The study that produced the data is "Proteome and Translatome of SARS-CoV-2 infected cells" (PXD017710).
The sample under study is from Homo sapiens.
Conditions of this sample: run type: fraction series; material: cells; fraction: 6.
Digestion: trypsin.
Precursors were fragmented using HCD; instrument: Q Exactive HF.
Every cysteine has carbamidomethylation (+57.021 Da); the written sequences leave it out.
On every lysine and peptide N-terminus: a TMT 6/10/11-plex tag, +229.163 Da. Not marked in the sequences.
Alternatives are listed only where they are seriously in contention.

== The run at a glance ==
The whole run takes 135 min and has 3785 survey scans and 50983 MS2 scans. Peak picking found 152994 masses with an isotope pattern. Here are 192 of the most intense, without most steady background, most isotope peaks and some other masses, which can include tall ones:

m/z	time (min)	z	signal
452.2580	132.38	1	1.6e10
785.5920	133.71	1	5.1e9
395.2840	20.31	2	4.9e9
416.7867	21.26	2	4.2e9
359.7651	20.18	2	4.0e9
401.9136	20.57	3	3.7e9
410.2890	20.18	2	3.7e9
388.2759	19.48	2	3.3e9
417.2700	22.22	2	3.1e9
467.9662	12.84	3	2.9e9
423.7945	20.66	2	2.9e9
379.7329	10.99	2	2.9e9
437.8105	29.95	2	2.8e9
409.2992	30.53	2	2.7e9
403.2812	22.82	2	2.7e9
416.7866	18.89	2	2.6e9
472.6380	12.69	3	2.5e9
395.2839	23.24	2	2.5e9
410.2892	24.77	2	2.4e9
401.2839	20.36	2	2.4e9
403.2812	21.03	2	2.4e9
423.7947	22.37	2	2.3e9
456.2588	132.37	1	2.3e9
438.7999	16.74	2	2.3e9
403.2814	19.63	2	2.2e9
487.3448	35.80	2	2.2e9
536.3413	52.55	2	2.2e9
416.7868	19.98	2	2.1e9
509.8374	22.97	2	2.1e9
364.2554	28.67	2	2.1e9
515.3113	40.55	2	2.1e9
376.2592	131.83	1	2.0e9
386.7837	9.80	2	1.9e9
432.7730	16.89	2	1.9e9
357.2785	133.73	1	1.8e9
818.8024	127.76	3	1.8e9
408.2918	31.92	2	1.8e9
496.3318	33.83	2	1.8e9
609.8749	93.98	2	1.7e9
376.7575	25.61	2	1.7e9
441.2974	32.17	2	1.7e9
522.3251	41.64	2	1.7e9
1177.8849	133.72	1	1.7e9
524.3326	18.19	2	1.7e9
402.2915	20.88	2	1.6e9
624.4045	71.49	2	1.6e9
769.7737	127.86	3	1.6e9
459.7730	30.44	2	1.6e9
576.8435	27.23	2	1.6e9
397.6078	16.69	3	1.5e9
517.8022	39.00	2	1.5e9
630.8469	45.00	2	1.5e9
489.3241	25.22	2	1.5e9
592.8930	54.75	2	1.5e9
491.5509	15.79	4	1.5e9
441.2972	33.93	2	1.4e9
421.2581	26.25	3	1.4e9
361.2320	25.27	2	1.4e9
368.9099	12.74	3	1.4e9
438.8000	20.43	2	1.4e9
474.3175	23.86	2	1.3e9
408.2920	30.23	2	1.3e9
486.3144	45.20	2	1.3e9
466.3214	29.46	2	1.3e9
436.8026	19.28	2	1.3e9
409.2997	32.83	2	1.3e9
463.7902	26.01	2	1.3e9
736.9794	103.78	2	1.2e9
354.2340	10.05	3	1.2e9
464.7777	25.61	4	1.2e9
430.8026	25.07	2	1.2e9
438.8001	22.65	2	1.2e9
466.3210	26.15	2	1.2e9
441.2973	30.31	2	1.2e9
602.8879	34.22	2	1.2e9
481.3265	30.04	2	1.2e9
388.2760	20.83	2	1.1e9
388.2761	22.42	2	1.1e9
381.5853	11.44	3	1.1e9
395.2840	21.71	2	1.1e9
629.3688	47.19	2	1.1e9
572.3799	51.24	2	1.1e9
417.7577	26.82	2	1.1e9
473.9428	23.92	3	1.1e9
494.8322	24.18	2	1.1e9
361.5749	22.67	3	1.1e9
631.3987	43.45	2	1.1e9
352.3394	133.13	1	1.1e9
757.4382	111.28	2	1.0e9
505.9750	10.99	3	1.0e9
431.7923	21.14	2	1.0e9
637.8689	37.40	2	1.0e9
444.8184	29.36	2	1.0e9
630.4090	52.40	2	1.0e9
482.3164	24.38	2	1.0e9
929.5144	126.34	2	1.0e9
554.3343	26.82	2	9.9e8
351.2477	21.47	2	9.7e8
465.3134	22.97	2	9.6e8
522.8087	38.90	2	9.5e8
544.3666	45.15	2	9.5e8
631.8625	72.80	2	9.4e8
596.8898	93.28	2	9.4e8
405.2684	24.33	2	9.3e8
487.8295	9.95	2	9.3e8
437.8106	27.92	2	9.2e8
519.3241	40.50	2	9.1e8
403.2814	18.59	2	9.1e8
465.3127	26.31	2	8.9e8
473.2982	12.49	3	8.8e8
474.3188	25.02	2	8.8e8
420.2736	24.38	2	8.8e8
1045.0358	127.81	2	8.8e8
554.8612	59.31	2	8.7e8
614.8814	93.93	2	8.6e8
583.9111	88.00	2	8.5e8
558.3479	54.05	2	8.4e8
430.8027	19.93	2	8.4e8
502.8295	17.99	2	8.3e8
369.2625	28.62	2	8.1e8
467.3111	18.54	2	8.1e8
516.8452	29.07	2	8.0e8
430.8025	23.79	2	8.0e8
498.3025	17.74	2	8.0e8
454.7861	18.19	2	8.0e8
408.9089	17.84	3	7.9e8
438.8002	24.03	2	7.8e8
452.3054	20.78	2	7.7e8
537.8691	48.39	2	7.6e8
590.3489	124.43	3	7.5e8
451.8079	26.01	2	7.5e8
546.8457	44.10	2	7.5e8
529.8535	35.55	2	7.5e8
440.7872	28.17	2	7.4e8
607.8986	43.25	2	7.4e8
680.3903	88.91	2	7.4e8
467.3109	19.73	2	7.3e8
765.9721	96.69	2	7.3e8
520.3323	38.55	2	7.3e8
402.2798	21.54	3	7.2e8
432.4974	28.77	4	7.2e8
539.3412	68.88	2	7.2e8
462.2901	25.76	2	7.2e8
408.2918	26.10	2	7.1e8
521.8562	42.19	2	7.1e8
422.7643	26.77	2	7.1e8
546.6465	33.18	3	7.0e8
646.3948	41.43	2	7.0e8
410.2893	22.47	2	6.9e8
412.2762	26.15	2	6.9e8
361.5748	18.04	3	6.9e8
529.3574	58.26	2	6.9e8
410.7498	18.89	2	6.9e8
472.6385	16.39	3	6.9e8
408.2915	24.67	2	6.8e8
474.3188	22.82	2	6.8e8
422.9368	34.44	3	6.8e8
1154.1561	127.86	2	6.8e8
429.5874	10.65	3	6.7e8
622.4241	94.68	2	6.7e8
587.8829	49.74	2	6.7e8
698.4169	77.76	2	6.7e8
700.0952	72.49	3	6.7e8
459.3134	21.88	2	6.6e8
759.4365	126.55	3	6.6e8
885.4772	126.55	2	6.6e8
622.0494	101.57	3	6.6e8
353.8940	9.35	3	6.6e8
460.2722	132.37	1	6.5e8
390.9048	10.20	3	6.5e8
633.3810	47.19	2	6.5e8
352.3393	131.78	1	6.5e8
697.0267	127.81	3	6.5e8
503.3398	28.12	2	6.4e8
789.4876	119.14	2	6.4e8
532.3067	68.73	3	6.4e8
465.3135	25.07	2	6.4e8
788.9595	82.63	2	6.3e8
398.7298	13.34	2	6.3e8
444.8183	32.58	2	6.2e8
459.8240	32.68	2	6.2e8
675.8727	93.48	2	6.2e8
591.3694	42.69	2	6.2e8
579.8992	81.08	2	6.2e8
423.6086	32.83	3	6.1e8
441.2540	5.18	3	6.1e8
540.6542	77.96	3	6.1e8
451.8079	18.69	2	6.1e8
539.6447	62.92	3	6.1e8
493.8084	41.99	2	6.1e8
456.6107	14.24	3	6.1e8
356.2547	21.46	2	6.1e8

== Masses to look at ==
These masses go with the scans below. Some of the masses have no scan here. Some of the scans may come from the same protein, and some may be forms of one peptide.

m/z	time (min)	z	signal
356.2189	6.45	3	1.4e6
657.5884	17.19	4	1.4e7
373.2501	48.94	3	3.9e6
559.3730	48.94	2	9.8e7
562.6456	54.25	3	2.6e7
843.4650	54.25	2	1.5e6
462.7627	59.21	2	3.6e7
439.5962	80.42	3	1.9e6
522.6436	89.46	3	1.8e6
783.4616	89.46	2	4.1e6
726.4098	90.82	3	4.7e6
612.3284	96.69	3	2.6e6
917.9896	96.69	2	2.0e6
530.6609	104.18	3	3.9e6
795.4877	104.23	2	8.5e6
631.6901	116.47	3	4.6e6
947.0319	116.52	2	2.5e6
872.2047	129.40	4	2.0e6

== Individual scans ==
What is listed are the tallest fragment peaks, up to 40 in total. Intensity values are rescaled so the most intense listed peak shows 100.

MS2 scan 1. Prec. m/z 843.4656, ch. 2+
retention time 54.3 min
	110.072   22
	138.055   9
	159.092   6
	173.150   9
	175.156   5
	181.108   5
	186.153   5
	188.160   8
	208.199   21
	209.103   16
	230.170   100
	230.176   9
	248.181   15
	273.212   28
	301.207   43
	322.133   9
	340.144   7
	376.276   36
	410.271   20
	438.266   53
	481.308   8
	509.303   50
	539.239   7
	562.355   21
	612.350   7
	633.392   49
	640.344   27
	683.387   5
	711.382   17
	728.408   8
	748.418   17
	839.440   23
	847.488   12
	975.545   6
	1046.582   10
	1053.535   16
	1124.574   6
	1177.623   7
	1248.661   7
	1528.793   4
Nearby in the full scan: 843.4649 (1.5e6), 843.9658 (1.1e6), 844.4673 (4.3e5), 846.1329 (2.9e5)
Proposed sequence: AHAMAQVDAWK
Estimated confidence: confident, 99%
Alternative assignments: n/a
Protein: Acyl-coenzyme A thioesterase 1 (ACOT1, Q86TX2) (or a close relative)
Matched peaks:
230.170 cleaved tag
438.266 b(2)
509.303 b(3)
633.392 y(3)
301.207 b(1)
376.276 y(1)
273.212 a(1)
640.344 b(4)
839.440 b(6)
110.072 H immonium
562.355 y(2)
410.271 a(2)
748.418 y(4)
711.382 b(5)
1053.535 b(8)
209.103 internal-HA
847.488 y(5)
1046.582 y(7)
481.308 a(3)
612.350 a(4)
1248.661 y(9)
340.144 internal-HAM
1177.623 y(8)
159.092 W immonium
975.545 y(6)
1124.574 b(9)
181.108 internal-HA-CO
683.387 a(5)

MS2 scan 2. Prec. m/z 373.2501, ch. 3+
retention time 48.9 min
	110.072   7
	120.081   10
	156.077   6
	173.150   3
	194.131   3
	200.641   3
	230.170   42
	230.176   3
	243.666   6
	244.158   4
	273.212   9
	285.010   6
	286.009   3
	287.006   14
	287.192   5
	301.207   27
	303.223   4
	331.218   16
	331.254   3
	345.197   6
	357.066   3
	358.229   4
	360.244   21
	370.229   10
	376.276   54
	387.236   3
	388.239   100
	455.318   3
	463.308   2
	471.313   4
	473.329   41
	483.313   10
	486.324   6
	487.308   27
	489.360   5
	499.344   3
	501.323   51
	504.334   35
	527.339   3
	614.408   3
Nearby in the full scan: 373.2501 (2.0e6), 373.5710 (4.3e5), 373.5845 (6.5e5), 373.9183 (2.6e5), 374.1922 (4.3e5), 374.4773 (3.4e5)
Proposed sequence: ASLLAGK
Estimated confidence: probable, 90%
Alternative assignments: n/a
Protein: Acyl-coenzyme A thioesterase 1 (ACOT1, Q86TX2) (or a close relative)
Matched peaks:
388.239 b(2)
376.276 y(1)
501.323 b(3)
230.170 cleaved tag
473.329 a(3)
504.334 y(3)
487.308 y(3)-NH3
301.207 b(1)
360.244 a(2)
370.229 b(2)-H2O
483.313 b(3)-H2O
273.212 a(1)
486.324 y(3)-H2O
244.158 y(3)-NH3^2
614.408 b(4)

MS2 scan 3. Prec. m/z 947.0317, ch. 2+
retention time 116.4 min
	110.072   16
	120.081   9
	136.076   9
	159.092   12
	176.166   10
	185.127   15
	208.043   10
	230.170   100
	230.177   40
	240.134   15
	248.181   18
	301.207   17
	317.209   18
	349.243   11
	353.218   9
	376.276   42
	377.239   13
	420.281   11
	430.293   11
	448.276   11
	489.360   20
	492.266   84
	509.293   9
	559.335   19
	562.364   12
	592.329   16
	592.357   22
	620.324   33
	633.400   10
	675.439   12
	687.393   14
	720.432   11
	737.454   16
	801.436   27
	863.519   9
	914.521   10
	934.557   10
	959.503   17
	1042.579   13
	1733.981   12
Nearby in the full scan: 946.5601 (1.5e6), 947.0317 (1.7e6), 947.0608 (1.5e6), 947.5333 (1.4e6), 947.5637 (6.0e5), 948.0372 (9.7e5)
Proposed sequence: FDQPLEASTWLK
Estimated confidence: confident, 99%
Alternative assignments: n/a
Protein: Small ribosomal subunit protein mS29 (DAP3, P51398)
Matched peaks:
230.170 cleaved tag
492.266 b(2)
376.276 y(1)
620.324 b(3)
489.360 y(2)
959.503 b(6)
592.329 a(3)
377.239 b(1)
159.092 W immonium
675.439 y(3)
349.243 a(1)
934.557 y(6)
863.519 y(5)
120.081 F immonium

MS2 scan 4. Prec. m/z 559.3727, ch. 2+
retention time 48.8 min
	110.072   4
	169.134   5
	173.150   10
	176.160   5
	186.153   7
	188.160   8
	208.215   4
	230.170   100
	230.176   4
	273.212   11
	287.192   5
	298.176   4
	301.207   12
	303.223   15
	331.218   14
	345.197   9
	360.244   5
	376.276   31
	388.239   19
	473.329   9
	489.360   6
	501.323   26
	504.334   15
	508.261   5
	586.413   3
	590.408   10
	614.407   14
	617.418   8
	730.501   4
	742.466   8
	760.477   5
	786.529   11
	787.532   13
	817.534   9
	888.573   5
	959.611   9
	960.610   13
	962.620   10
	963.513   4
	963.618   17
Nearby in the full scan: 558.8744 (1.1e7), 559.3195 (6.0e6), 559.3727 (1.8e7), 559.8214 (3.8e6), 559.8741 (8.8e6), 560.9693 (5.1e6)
The same neutral mass as scan 2, at another charge and at about the same time. Shared peaks include that scan's b(1), b(2), b(3), b(4), y(1) and y(3).
Proposed sequence: ASLLAGK
Estimated confidence: probable, 95%
Alternative assignments: n/a
Protein: Acyl-coenzyme A thioesterase 1 (ACOT1, Q86TX2) (or a close relative)
Matched peaks:
230.170 cleaved tag
376.276 y(1)
501.323 b(3)
388.239 b(2)
504.334 y(3)
614.407 b(4)
301.207 b(1)
273.212 a(1)
817.534 y(6)
473.329 a(3)
617.418 y(4)
742.466 b(6)
360.244 a(2)
730.501 y(5)
586.413 a(4)

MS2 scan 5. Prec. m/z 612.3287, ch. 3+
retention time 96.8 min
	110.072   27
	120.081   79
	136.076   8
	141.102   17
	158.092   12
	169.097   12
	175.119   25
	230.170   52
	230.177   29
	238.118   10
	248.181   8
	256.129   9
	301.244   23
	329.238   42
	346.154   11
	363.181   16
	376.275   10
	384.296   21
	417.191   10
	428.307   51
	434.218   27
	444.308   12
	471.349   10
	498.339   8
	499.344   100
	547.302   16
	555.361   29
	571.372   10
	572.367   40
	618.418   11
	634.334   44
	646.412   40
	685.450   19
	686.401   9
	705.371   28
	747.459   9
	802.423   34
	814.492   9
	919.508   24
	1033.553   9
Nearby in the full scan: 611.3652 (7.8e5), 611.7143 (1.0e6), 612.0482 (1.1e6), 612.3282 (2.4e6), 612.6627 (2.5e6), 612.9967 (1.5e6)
Proposed sequence: VVAFTGDNPASLAGMR
Estimated confidence: confident, 99%
Alternative assignments: n/a
Protein: Xylulose kinase (XYLB, O75191)
Matched peaks:
499.344 b(3)
120.081 F immonium
230.170 cleaved tag
428.307 b(2)
634.334 y(6)
329.238 b(1)
646.412 b(4)
802.423 y(8)
705.371 y(7)
434.218 y(4)
175.119 y(1)
919.508 b(7)
301.244 a(1)
141.102 internal-PA-CO
547.302 y(5)
363.181 y(3)
169.097 internal-PA
158.092 y(1)-NH3
618.418 a(4)
346.154 y(3)-NH3
417.191 y(4)-NH3
471.349 a(3)
238.118 internal-PAS-H2O
747.459 b(5)
256.129 internal-PAS
1033.553 b(8)

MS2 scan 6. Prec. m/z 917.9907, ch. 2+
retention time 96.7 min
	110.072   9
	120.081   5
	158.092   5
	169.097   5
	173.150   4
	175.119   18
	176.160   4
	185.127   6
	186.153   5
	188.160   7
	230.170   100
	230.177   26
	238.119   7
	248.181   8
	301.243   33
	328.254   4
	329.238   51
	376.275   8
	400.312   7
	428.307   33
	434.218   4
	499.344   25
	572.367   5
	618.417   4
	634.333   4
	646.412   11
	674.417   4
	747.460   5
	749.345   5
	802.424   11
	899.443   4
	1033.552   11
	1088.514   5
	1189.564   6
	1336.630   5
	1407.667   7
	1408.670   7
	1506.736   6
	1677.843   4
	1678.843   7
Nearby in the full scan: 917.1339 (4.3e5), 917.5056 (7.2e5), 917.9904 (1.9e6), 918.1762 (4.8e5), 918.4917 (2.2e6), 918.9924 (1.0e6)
The same neutral mass as scan 5, at another charge and at about the same time. The peaks in common include that scan's b(3), b(4), b(5), b(8), y(1), y(4), y(6) and y(8).
Proposed sequence: VVAFTGDNPASLAGMR
Estimated confidence: confident, 99%
Alternative assignments: n/a
Protein: Xylulose kinase (XYLB, O75191)
Matched peaks:
230.170 cleaved tag
329.238 b(1)
301.243 a(1)
428.307 b(2)
499.344 b(3)
175.119 y(1)
802.424 y(8)
1033.552 b(8)
646.412 b(4)
1408.670 y(14) 13C
400.312 a(2)
1407.667 y(14)
185.127 internal-LA
1506.736 y(15)
1189.564 y(12)
1088.514 y(11)
158.092 y(1)-NH3
169.097 internal-PA
1336.630 y(13)
120.081 F immonium
747.460 b(5)
634.333 y(6)
899.443 y(9)-NH3
434.218 y(4)
618.417 a(4)

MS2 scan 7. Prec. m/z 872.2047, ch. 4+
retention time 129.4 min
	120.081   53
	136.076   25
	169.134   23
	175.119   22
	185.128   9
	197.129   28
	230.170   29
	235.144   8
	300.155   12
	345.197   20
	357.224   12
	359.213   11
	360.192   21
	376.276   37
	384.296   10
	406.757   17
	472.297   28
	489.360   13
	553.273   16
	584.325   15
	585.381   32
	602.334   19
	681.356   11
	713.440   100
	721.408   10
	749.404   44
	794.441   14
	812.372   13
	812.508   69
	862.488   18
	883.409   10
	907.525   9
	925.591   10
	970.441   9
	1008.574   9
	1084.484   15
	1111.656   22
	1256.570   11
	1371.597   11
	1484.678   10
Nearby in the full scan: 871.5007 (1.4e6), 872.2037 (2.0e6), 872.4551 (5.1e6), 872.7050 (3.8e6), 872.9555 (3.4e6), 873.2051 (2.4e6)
Proposed sequence: EILQVLADVFDAPVYVIDTANSACVGSAYR
Estimated confidence: confident, 99%
Alternative assignments: n/a
Protein: Xylulose kinase (XYLB, O75191)
Matched peaks:
713.440 b(4)
812.508 b(5)
120.081 F immonium
585.381 b(3)
230.170 cleaved tag
197.129 internal-PV
472.297 b(2)
136.076 Y immonium
169.134 internal-PV-CO
1111.656 b(8)
175.119 y(1)
360.192 internal-PVY
553.273 y(5)
1084.484 y(10)
812.372 y(7)
300.155 internal-LAD
1256.570 y(12)
359.213 b(1)
1371.597 y(13)
1484.678 y(14)
925.591 b(6)
883.409 y(8)
970.441 y(9)
185.128 internal-LA

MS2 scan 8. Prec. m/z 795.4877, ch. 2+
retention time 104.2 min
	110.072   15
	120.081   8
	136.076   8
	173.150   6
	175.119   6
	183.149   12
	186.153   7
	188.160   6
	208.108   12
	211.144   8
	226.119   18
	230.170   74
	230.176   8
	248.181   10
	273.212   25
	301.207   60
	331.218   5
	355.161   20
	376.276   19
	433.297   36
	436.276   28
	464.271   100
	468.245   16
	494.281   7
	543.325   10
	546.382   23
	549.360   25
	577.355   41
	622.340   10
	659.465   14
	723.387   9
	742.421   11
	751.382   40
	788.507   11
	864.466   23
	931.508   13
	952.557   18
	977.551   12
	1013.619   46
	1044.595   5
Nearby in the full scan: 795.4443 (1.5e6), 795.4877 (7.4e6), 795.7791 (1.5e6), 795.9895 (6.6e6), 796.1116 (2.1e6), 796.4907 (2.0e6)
Proposed sequence: AYLPQELLGK
Estimated confidence: confident, 99%
Alternative assignments: n/a
Protein: Small ribosomal subunit protein mS29 (DAP3, P51398)
Matched peaks:
464.271 b(2)
230.170 cleaved tag
301.207 b(1)
1013.619 y(7)
577.355 b(3)
433.297 y(2)
436.276 a(2)
549.360 a(3)
273.212 a(1)
546.382 y(3)
355.161 internal-PQE
376.276 y(1)
226.119 internal-PQ
468.245 internal-LPQE
659.465 y(4)
931.508 b(6)
183.149 internal-LP-CO
788.507 y(5)
136.076 Y immonium
211.144 internal-LP
1044.595 b(7)

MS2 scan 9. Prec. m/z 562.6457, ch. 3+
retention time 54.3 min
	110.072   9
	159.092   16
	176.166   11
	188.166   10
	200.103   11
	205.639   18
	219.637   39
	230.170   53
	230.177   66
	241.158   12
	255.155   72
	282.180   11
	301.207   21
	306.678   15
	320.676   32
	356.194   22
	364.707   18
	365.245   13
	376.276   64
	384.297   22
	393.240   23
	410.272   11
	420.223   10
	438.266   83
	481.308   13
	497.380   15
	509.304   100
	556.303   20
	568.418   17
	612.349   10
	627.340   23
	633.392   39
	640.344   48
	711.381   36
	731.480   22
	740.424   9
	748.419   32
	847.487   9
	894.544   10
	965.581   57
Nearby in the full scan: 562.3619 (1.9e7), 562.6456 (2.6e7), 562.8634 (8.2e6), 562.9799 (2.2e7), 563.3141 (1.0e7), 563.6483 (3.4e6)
Same neutral mass as scan 1, at another charge and at about the same time. Recurring here: scan 1's b(2), b(3), b(4), b(5), y(1), y(3), y(4) and y(5).
Proposed sequence: AHAMAQVDAWK
Estimated confidence: confident, 99%
Alternative assignments: n/a
Protein: Acyl-coenzyme A thioesterase 1 (ACOT1, Q86TX2) (or a close relative)
Matched peaks:
509.304 b(3)
438.266 b(2)
255.155 b(3)^2
376.276 y(1)
230.170 cleaved tag
640.344 b(4)
219.637 b(2)^2
633.392 y(3)
711.381 b(5)
320.676 b(4)^2
748.419 y(4)
356.194 b(5)^2
301.207 b(1)
159.092 W immonium
481.308 a(3)
410.272 a(2)
200.103 internal-AQ
420.223 b(6)^2
612.349 a(4)
847.487 y(5)
110.072 H immonium

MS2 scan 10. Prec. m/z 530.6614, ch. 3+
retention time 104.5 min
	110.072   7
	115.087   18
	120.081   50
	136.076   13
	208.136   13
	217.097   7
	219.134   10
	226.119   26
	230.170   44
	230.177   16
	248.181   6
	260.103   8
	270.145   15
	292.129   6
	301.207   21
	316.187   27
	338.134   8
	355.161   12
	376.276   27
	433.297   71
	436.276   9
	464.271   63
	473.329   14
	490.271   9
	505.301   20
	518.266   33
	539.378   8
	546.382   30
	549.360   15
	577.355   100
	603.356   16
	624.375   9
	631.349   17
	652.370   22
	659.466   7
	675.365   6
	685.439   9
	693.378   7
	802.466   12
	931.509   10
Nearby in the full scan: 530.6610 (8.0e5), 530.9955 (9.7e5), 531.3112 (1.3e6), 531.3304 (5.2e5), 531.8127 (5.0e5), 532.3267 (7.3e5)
Same neutral mass as scan 8, at another charge and at about the same time. The peaks in common include scan 8's b(1), b(2), b(3), b(6), y(1), y(2), y(3) and y(4).
Proposed sequence: AYLPQELLGK
Estimated confidence: confident, 99%
Alternative assignments: n/a
Protein: Small ribosomal subunit protein mS29 (DAP3, P51398)
Matched peaks:
577.355 b(3)
433.297 y(2)
464.271 b(2)
230.170 cleaved tag
546.382 y(3)
376.276 y(1)
226.119 internal-PQ
301.207 b(1)
549.360 a(3)
136.076 Y immonium
802.466 b(5)
355.161 internal-PQE
931.509 b(6)
436.276 a(2)
659.466 y(4)

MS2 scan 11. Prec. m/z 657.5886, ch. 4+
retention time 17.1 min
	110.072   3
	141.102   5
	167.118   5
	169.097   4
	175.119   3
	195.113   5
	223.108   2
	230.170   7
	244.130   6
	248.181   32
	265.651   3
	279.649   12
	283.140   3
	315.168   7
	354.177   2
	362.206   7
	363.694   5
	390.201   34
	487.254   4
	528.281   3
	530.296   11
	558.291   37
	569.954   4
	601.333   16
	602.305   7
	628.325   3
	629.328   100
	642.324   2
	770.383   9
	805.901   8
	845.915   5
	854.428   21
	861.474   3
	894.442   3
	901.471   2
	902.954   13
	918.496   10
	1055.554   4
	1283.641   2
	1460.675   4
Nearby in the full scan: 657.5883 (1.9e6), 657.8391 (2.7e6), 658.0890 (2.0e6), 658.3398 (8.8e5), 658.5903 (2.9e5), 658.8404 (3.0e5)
Proposed sequence: VFDQYQRSTGQELEEAVQNR picked at isotope +1
Estimated confidence: unlikely, 35%
Alternative assignments: n/a
Protein: Annexin A9 (ANXA9, O76027), if the peptide is right
Matched peaks:
770.383 b(11)^2
230.170 cleaved tag
1460.675 y(13)
175.119 y(1)

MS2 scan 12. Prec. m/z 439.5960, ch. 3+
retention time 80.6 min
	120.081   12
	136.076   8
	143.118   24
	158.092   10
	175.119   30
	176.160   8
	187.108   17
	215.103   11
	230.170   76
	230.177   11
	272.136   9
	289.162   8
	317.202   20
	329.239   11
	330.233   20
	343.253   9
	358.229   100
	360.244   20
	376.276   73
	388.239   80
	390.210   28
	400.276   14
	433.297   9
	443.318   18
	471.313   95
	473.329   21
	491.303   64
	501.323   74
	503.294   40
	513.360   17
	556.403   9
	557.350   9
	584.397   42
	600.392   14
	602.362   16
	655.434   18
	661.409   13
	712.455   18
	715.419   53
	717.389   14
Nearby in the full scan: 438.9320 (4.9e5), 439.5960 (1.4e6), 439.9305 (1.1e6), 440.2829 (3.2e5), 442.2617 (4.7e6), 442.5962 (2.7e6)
Proposed sequence: SAIVDVLTNR
Estimated confidence: confident, 99%
Alternative assignments: n/a
Protein: Annexin A9 (ANXA9, O76027)
Matched peaks:
388.239 b(2)
230.170 cleaved tag
501.323 b(3)
715.419 b(5)
503.294 y(4)
175.119 y(1)
390.210 y(3)
473.329 a(3)
360.244 a(2)
317.202 b(1)
602.362 y(5)
717.389 y(6)
600.392 b(4)
158.092 y(1)-NH3
272.136 y(2)-NH3
289.162 y(2)
Looks chimeric with: QLLAGLDK (3+, m/z 439.28): y(1) 376.276, b(2) 471.313, y(2) 491.303, b(3) 584.397, b(4) 655.434, y(4) 661.409, b(5) 712.455

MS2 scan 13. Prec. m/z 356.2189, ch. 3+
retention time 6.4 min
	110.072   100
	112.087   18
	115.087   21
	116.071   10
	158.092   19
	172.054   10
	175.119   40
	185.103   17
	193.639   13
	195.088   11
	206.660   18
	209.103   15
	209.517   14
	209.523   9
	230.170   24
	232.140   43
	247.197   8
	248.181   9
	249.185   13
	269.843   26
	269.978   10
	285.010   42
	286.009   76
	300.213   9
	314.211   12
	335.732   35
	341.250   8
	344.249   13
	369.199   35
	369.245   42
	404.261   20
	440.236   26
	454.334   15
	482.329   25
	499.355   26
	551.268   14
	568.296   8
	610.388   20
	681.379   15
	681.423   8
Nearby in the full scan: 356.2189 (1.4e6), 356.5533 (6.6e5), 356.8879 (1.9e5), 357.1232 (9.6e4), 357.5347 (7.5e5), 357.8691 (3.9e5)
Proposed sequence: RLQAHGR
Estimated confidence: confident, 99%
Alternative assignments: n/a
Protein: Acyl-coenzyme A thioesterase 1 (ACOT1, Q86TX2) (or a close relative)
Matched peaks:
110.072 H immonium
232.140 y(2)
175.119 y(1)
369.199 y(3)
499.355 b(2)
440.236 y(4)
482.329 b(2)-NH3
230.170 cleaved tag
610.388 b(3)-NH3
158.092 y(1)-NH3
112.087 R-NH3 immonium
185.103 y(3)^2
681.379 y(6)
209.103 internal-AH
551.268 y(5)-NH3
193.639 b(1)^2
314.211 b(3)^2
195.088 internal-HG
681.423 b(4)-NH3
568.296 y(5)

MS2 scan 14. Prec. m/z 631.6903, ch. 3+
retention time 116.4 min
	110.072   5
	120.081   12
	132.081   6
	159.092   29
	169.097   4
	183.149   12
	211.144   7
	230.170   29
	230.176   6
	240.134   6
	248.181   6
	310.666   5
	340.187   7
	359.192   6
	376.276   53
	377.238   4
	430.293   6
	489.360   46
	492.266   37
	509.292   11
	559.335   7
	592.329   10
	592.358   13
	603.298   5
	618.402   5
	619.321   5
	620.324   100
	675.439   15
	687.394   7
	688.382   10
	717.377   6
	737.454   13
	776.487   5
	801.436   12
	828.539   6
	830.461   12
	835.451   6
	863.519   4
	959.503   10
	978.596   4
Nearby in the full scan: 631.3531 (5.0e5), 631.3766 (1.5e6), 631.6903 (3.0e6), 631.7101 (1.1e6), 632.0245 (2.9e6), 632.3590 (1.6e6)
The same neutral mass as scan 3, at another charge and at about the same time. Shared peaks include scan 3's b(1), b(2), b(3), b(6), y(1), y(2), y(3) and y(5).
Proposed sequence: FDQPLEASTWLK
Estimated confidence: confident, 99%
Alternative assignments: n/a
Protein: Small ribosomal subunit protein mS29 (DAP3, P51398)
Matched peaks:
620.324 b(3)
376.276 y(1)
489.360 y(2)
492.266 b(2)
159.092 W immonium
230.170 cleaved tag
675.439 y(3)
120.081 F immonium
830.461 b(5)
183.149 internal-PL-CO
592.329 a(3)
959.503 b(6)
340.187 internal-PLE
211.144 internal-PL
717.377 b(4)
776.487 y(4)
603.298 b(3)-NH3
377.238 b(1)
863.519 y(5)

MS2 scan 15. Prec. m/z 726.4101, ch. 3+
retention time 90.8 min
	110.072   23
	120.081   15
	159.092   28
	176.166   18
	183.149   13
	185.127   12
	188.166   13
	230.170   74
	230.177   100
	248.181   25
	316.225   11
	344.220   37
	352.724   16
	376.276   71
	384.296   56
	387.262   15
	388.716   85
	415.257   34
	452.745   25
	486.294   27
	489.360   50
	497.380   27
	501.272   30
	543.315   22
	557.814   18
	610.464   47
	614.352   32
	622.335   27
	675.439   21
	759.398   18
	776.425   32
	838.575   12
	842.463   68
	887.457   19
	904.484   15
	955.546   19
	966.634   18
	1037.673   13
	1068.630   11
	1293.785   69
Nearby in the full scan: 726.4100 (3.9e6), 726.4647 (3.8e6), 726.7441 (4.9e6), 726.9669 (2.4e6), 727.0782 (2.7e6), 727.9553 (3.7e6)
Compared with scan 14, the neutral mass is about 284.16 Da heavier. Recurring here: scan 14's y(1), y(2) and y(3). Moved by the same mass: that scan's b(2) to 776.425 (b(4) here), b(3) to 904.484 (b(5) here).
Proposed sequence: QRFDQPLEASTWLK
Estimated confidence: confident, 99%
Alternative assignments: n/a
Protein: Small ribosomal subunit protein mS29 (DAP3, P51398)
Matched peaks:
388.716 b(4)^2
230.170 cleaved tag
376.276 y(1)
489.360 y(2)
776.425 b(4)
501.272 b(6)^2
159.092 W immonium
622.335 b(8)^2
452.745 b(5)^2
675.439 y(3)
887.457 b(5)-NH3
759.398 b(4)-NH3
557.814 b(7)^2
904.484 b(5)
120.081 F immonium

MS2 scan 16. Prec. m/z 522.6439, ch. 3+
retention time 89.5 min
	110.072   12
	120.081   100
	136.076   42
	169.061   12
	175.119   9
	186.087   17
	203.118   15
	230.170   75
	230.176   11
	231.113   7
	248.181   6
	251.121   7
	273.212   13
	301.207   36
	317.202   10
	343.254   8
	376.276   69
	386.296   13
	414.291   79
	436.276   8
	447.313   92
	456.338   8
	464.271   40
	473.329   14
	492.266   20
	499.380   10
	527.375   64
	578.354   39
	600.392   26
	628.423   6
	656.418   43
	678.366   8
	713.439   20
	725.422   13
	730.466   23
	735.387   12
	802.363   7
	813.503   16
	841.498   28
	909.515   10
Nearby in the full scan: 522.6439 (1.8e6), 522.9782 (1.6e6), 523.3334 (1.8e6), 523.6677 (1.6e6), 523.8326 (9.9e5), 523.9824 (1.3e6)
Proposed sequence: ALIEGQFMAK
Estimated confidence: confident, 99%
Alternative assignments: n/a
Protein: Xylulose kinase (XYLB, O75191)
Matched peaks:
120.081 F immonium
447.313 y(2)
414.291 b(2)
230.170 cleaved tag
376.276 y(1)
527.375 b(3)
656.418 b(4)
578.354 y(3)
301.207 b(1)
841.498 b(6)
713.439 b(5)
186.087 internal-GQ
813.503 a(6)
273.212 a(1)
725.422 y(4)
386.296 a(2)
499.380 a(3)
628.423 a(4)

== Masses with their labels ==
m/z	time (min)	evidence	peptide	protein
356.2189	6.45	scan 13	RLQAHGR	ACOT1 (or a close relative)
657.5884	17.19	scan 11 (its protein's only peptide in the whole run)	VFDQYQRSTGQELEEAVQNR picked at isotope +1 (only a guess)	ANXA9, if the peptide is right (rests on one peptide)
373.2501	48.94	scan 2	ASLLAGK	ACOT1 (or a close relative)
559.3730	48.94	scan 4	ASLLAGK	ACOT1 (or a close relative)
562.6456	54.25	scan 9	AHAMAQVDAWK	ACOT1 (or a close relative)
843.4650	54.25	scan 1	AHAMAQVDAWK	ACOT1 (or a close relative)
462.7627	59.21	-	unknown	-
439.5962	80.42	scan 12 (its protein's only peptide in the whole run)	SAIVDVLTNR	ANXA9 (rests on one peptide)
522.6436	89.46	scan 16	ALIEGQFMAK	XYLB
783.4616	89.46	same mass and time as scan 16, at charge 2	ALIEGQFMAK	XYLB
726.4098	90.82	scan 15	QRFDQPLEASTWLK	DAP3
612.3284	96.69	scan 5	VVAFTGDNPASLAGMR	XYLB
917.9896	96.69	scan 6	VVAFTGDNPASLAGMR	XYLB
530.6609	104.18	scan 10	AYLPQELLGK	DAP3
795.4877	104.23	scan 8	AYLPQELLGK	DAP3
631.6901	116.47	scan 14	FDQPLEASTWLK	DAP3
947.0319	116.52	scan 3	FDQPLEASTWLK	DAP3
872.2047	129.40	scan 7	EILQVLADVFDAPVYVIDTANSACVGSAYR	XYLB

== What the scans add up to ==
- Scans 1, 2, 4, 9 and 13: 3 peptides of Acyl-coenzyme A thioesterase 1 (ACOT1, Q86TX2). These scans cover residues 175-181, 341-347 and 390-400 of its 421 residues. Each could also come from a close relative.
- Scans 3, 8, 10, 14 and 15: 3 peptides of Small ribosomal subunit protein mS29 (DAP3, P51398). These scans cover residues 176-189 and 322-331 of its 398 residues.
- Scans 5, 6, 7 and 16: 3 peptides of Xylulose kinase (XYLB, O75191). These scans cover residues 274-289, 410-419 and 447-476 of its 536 residues.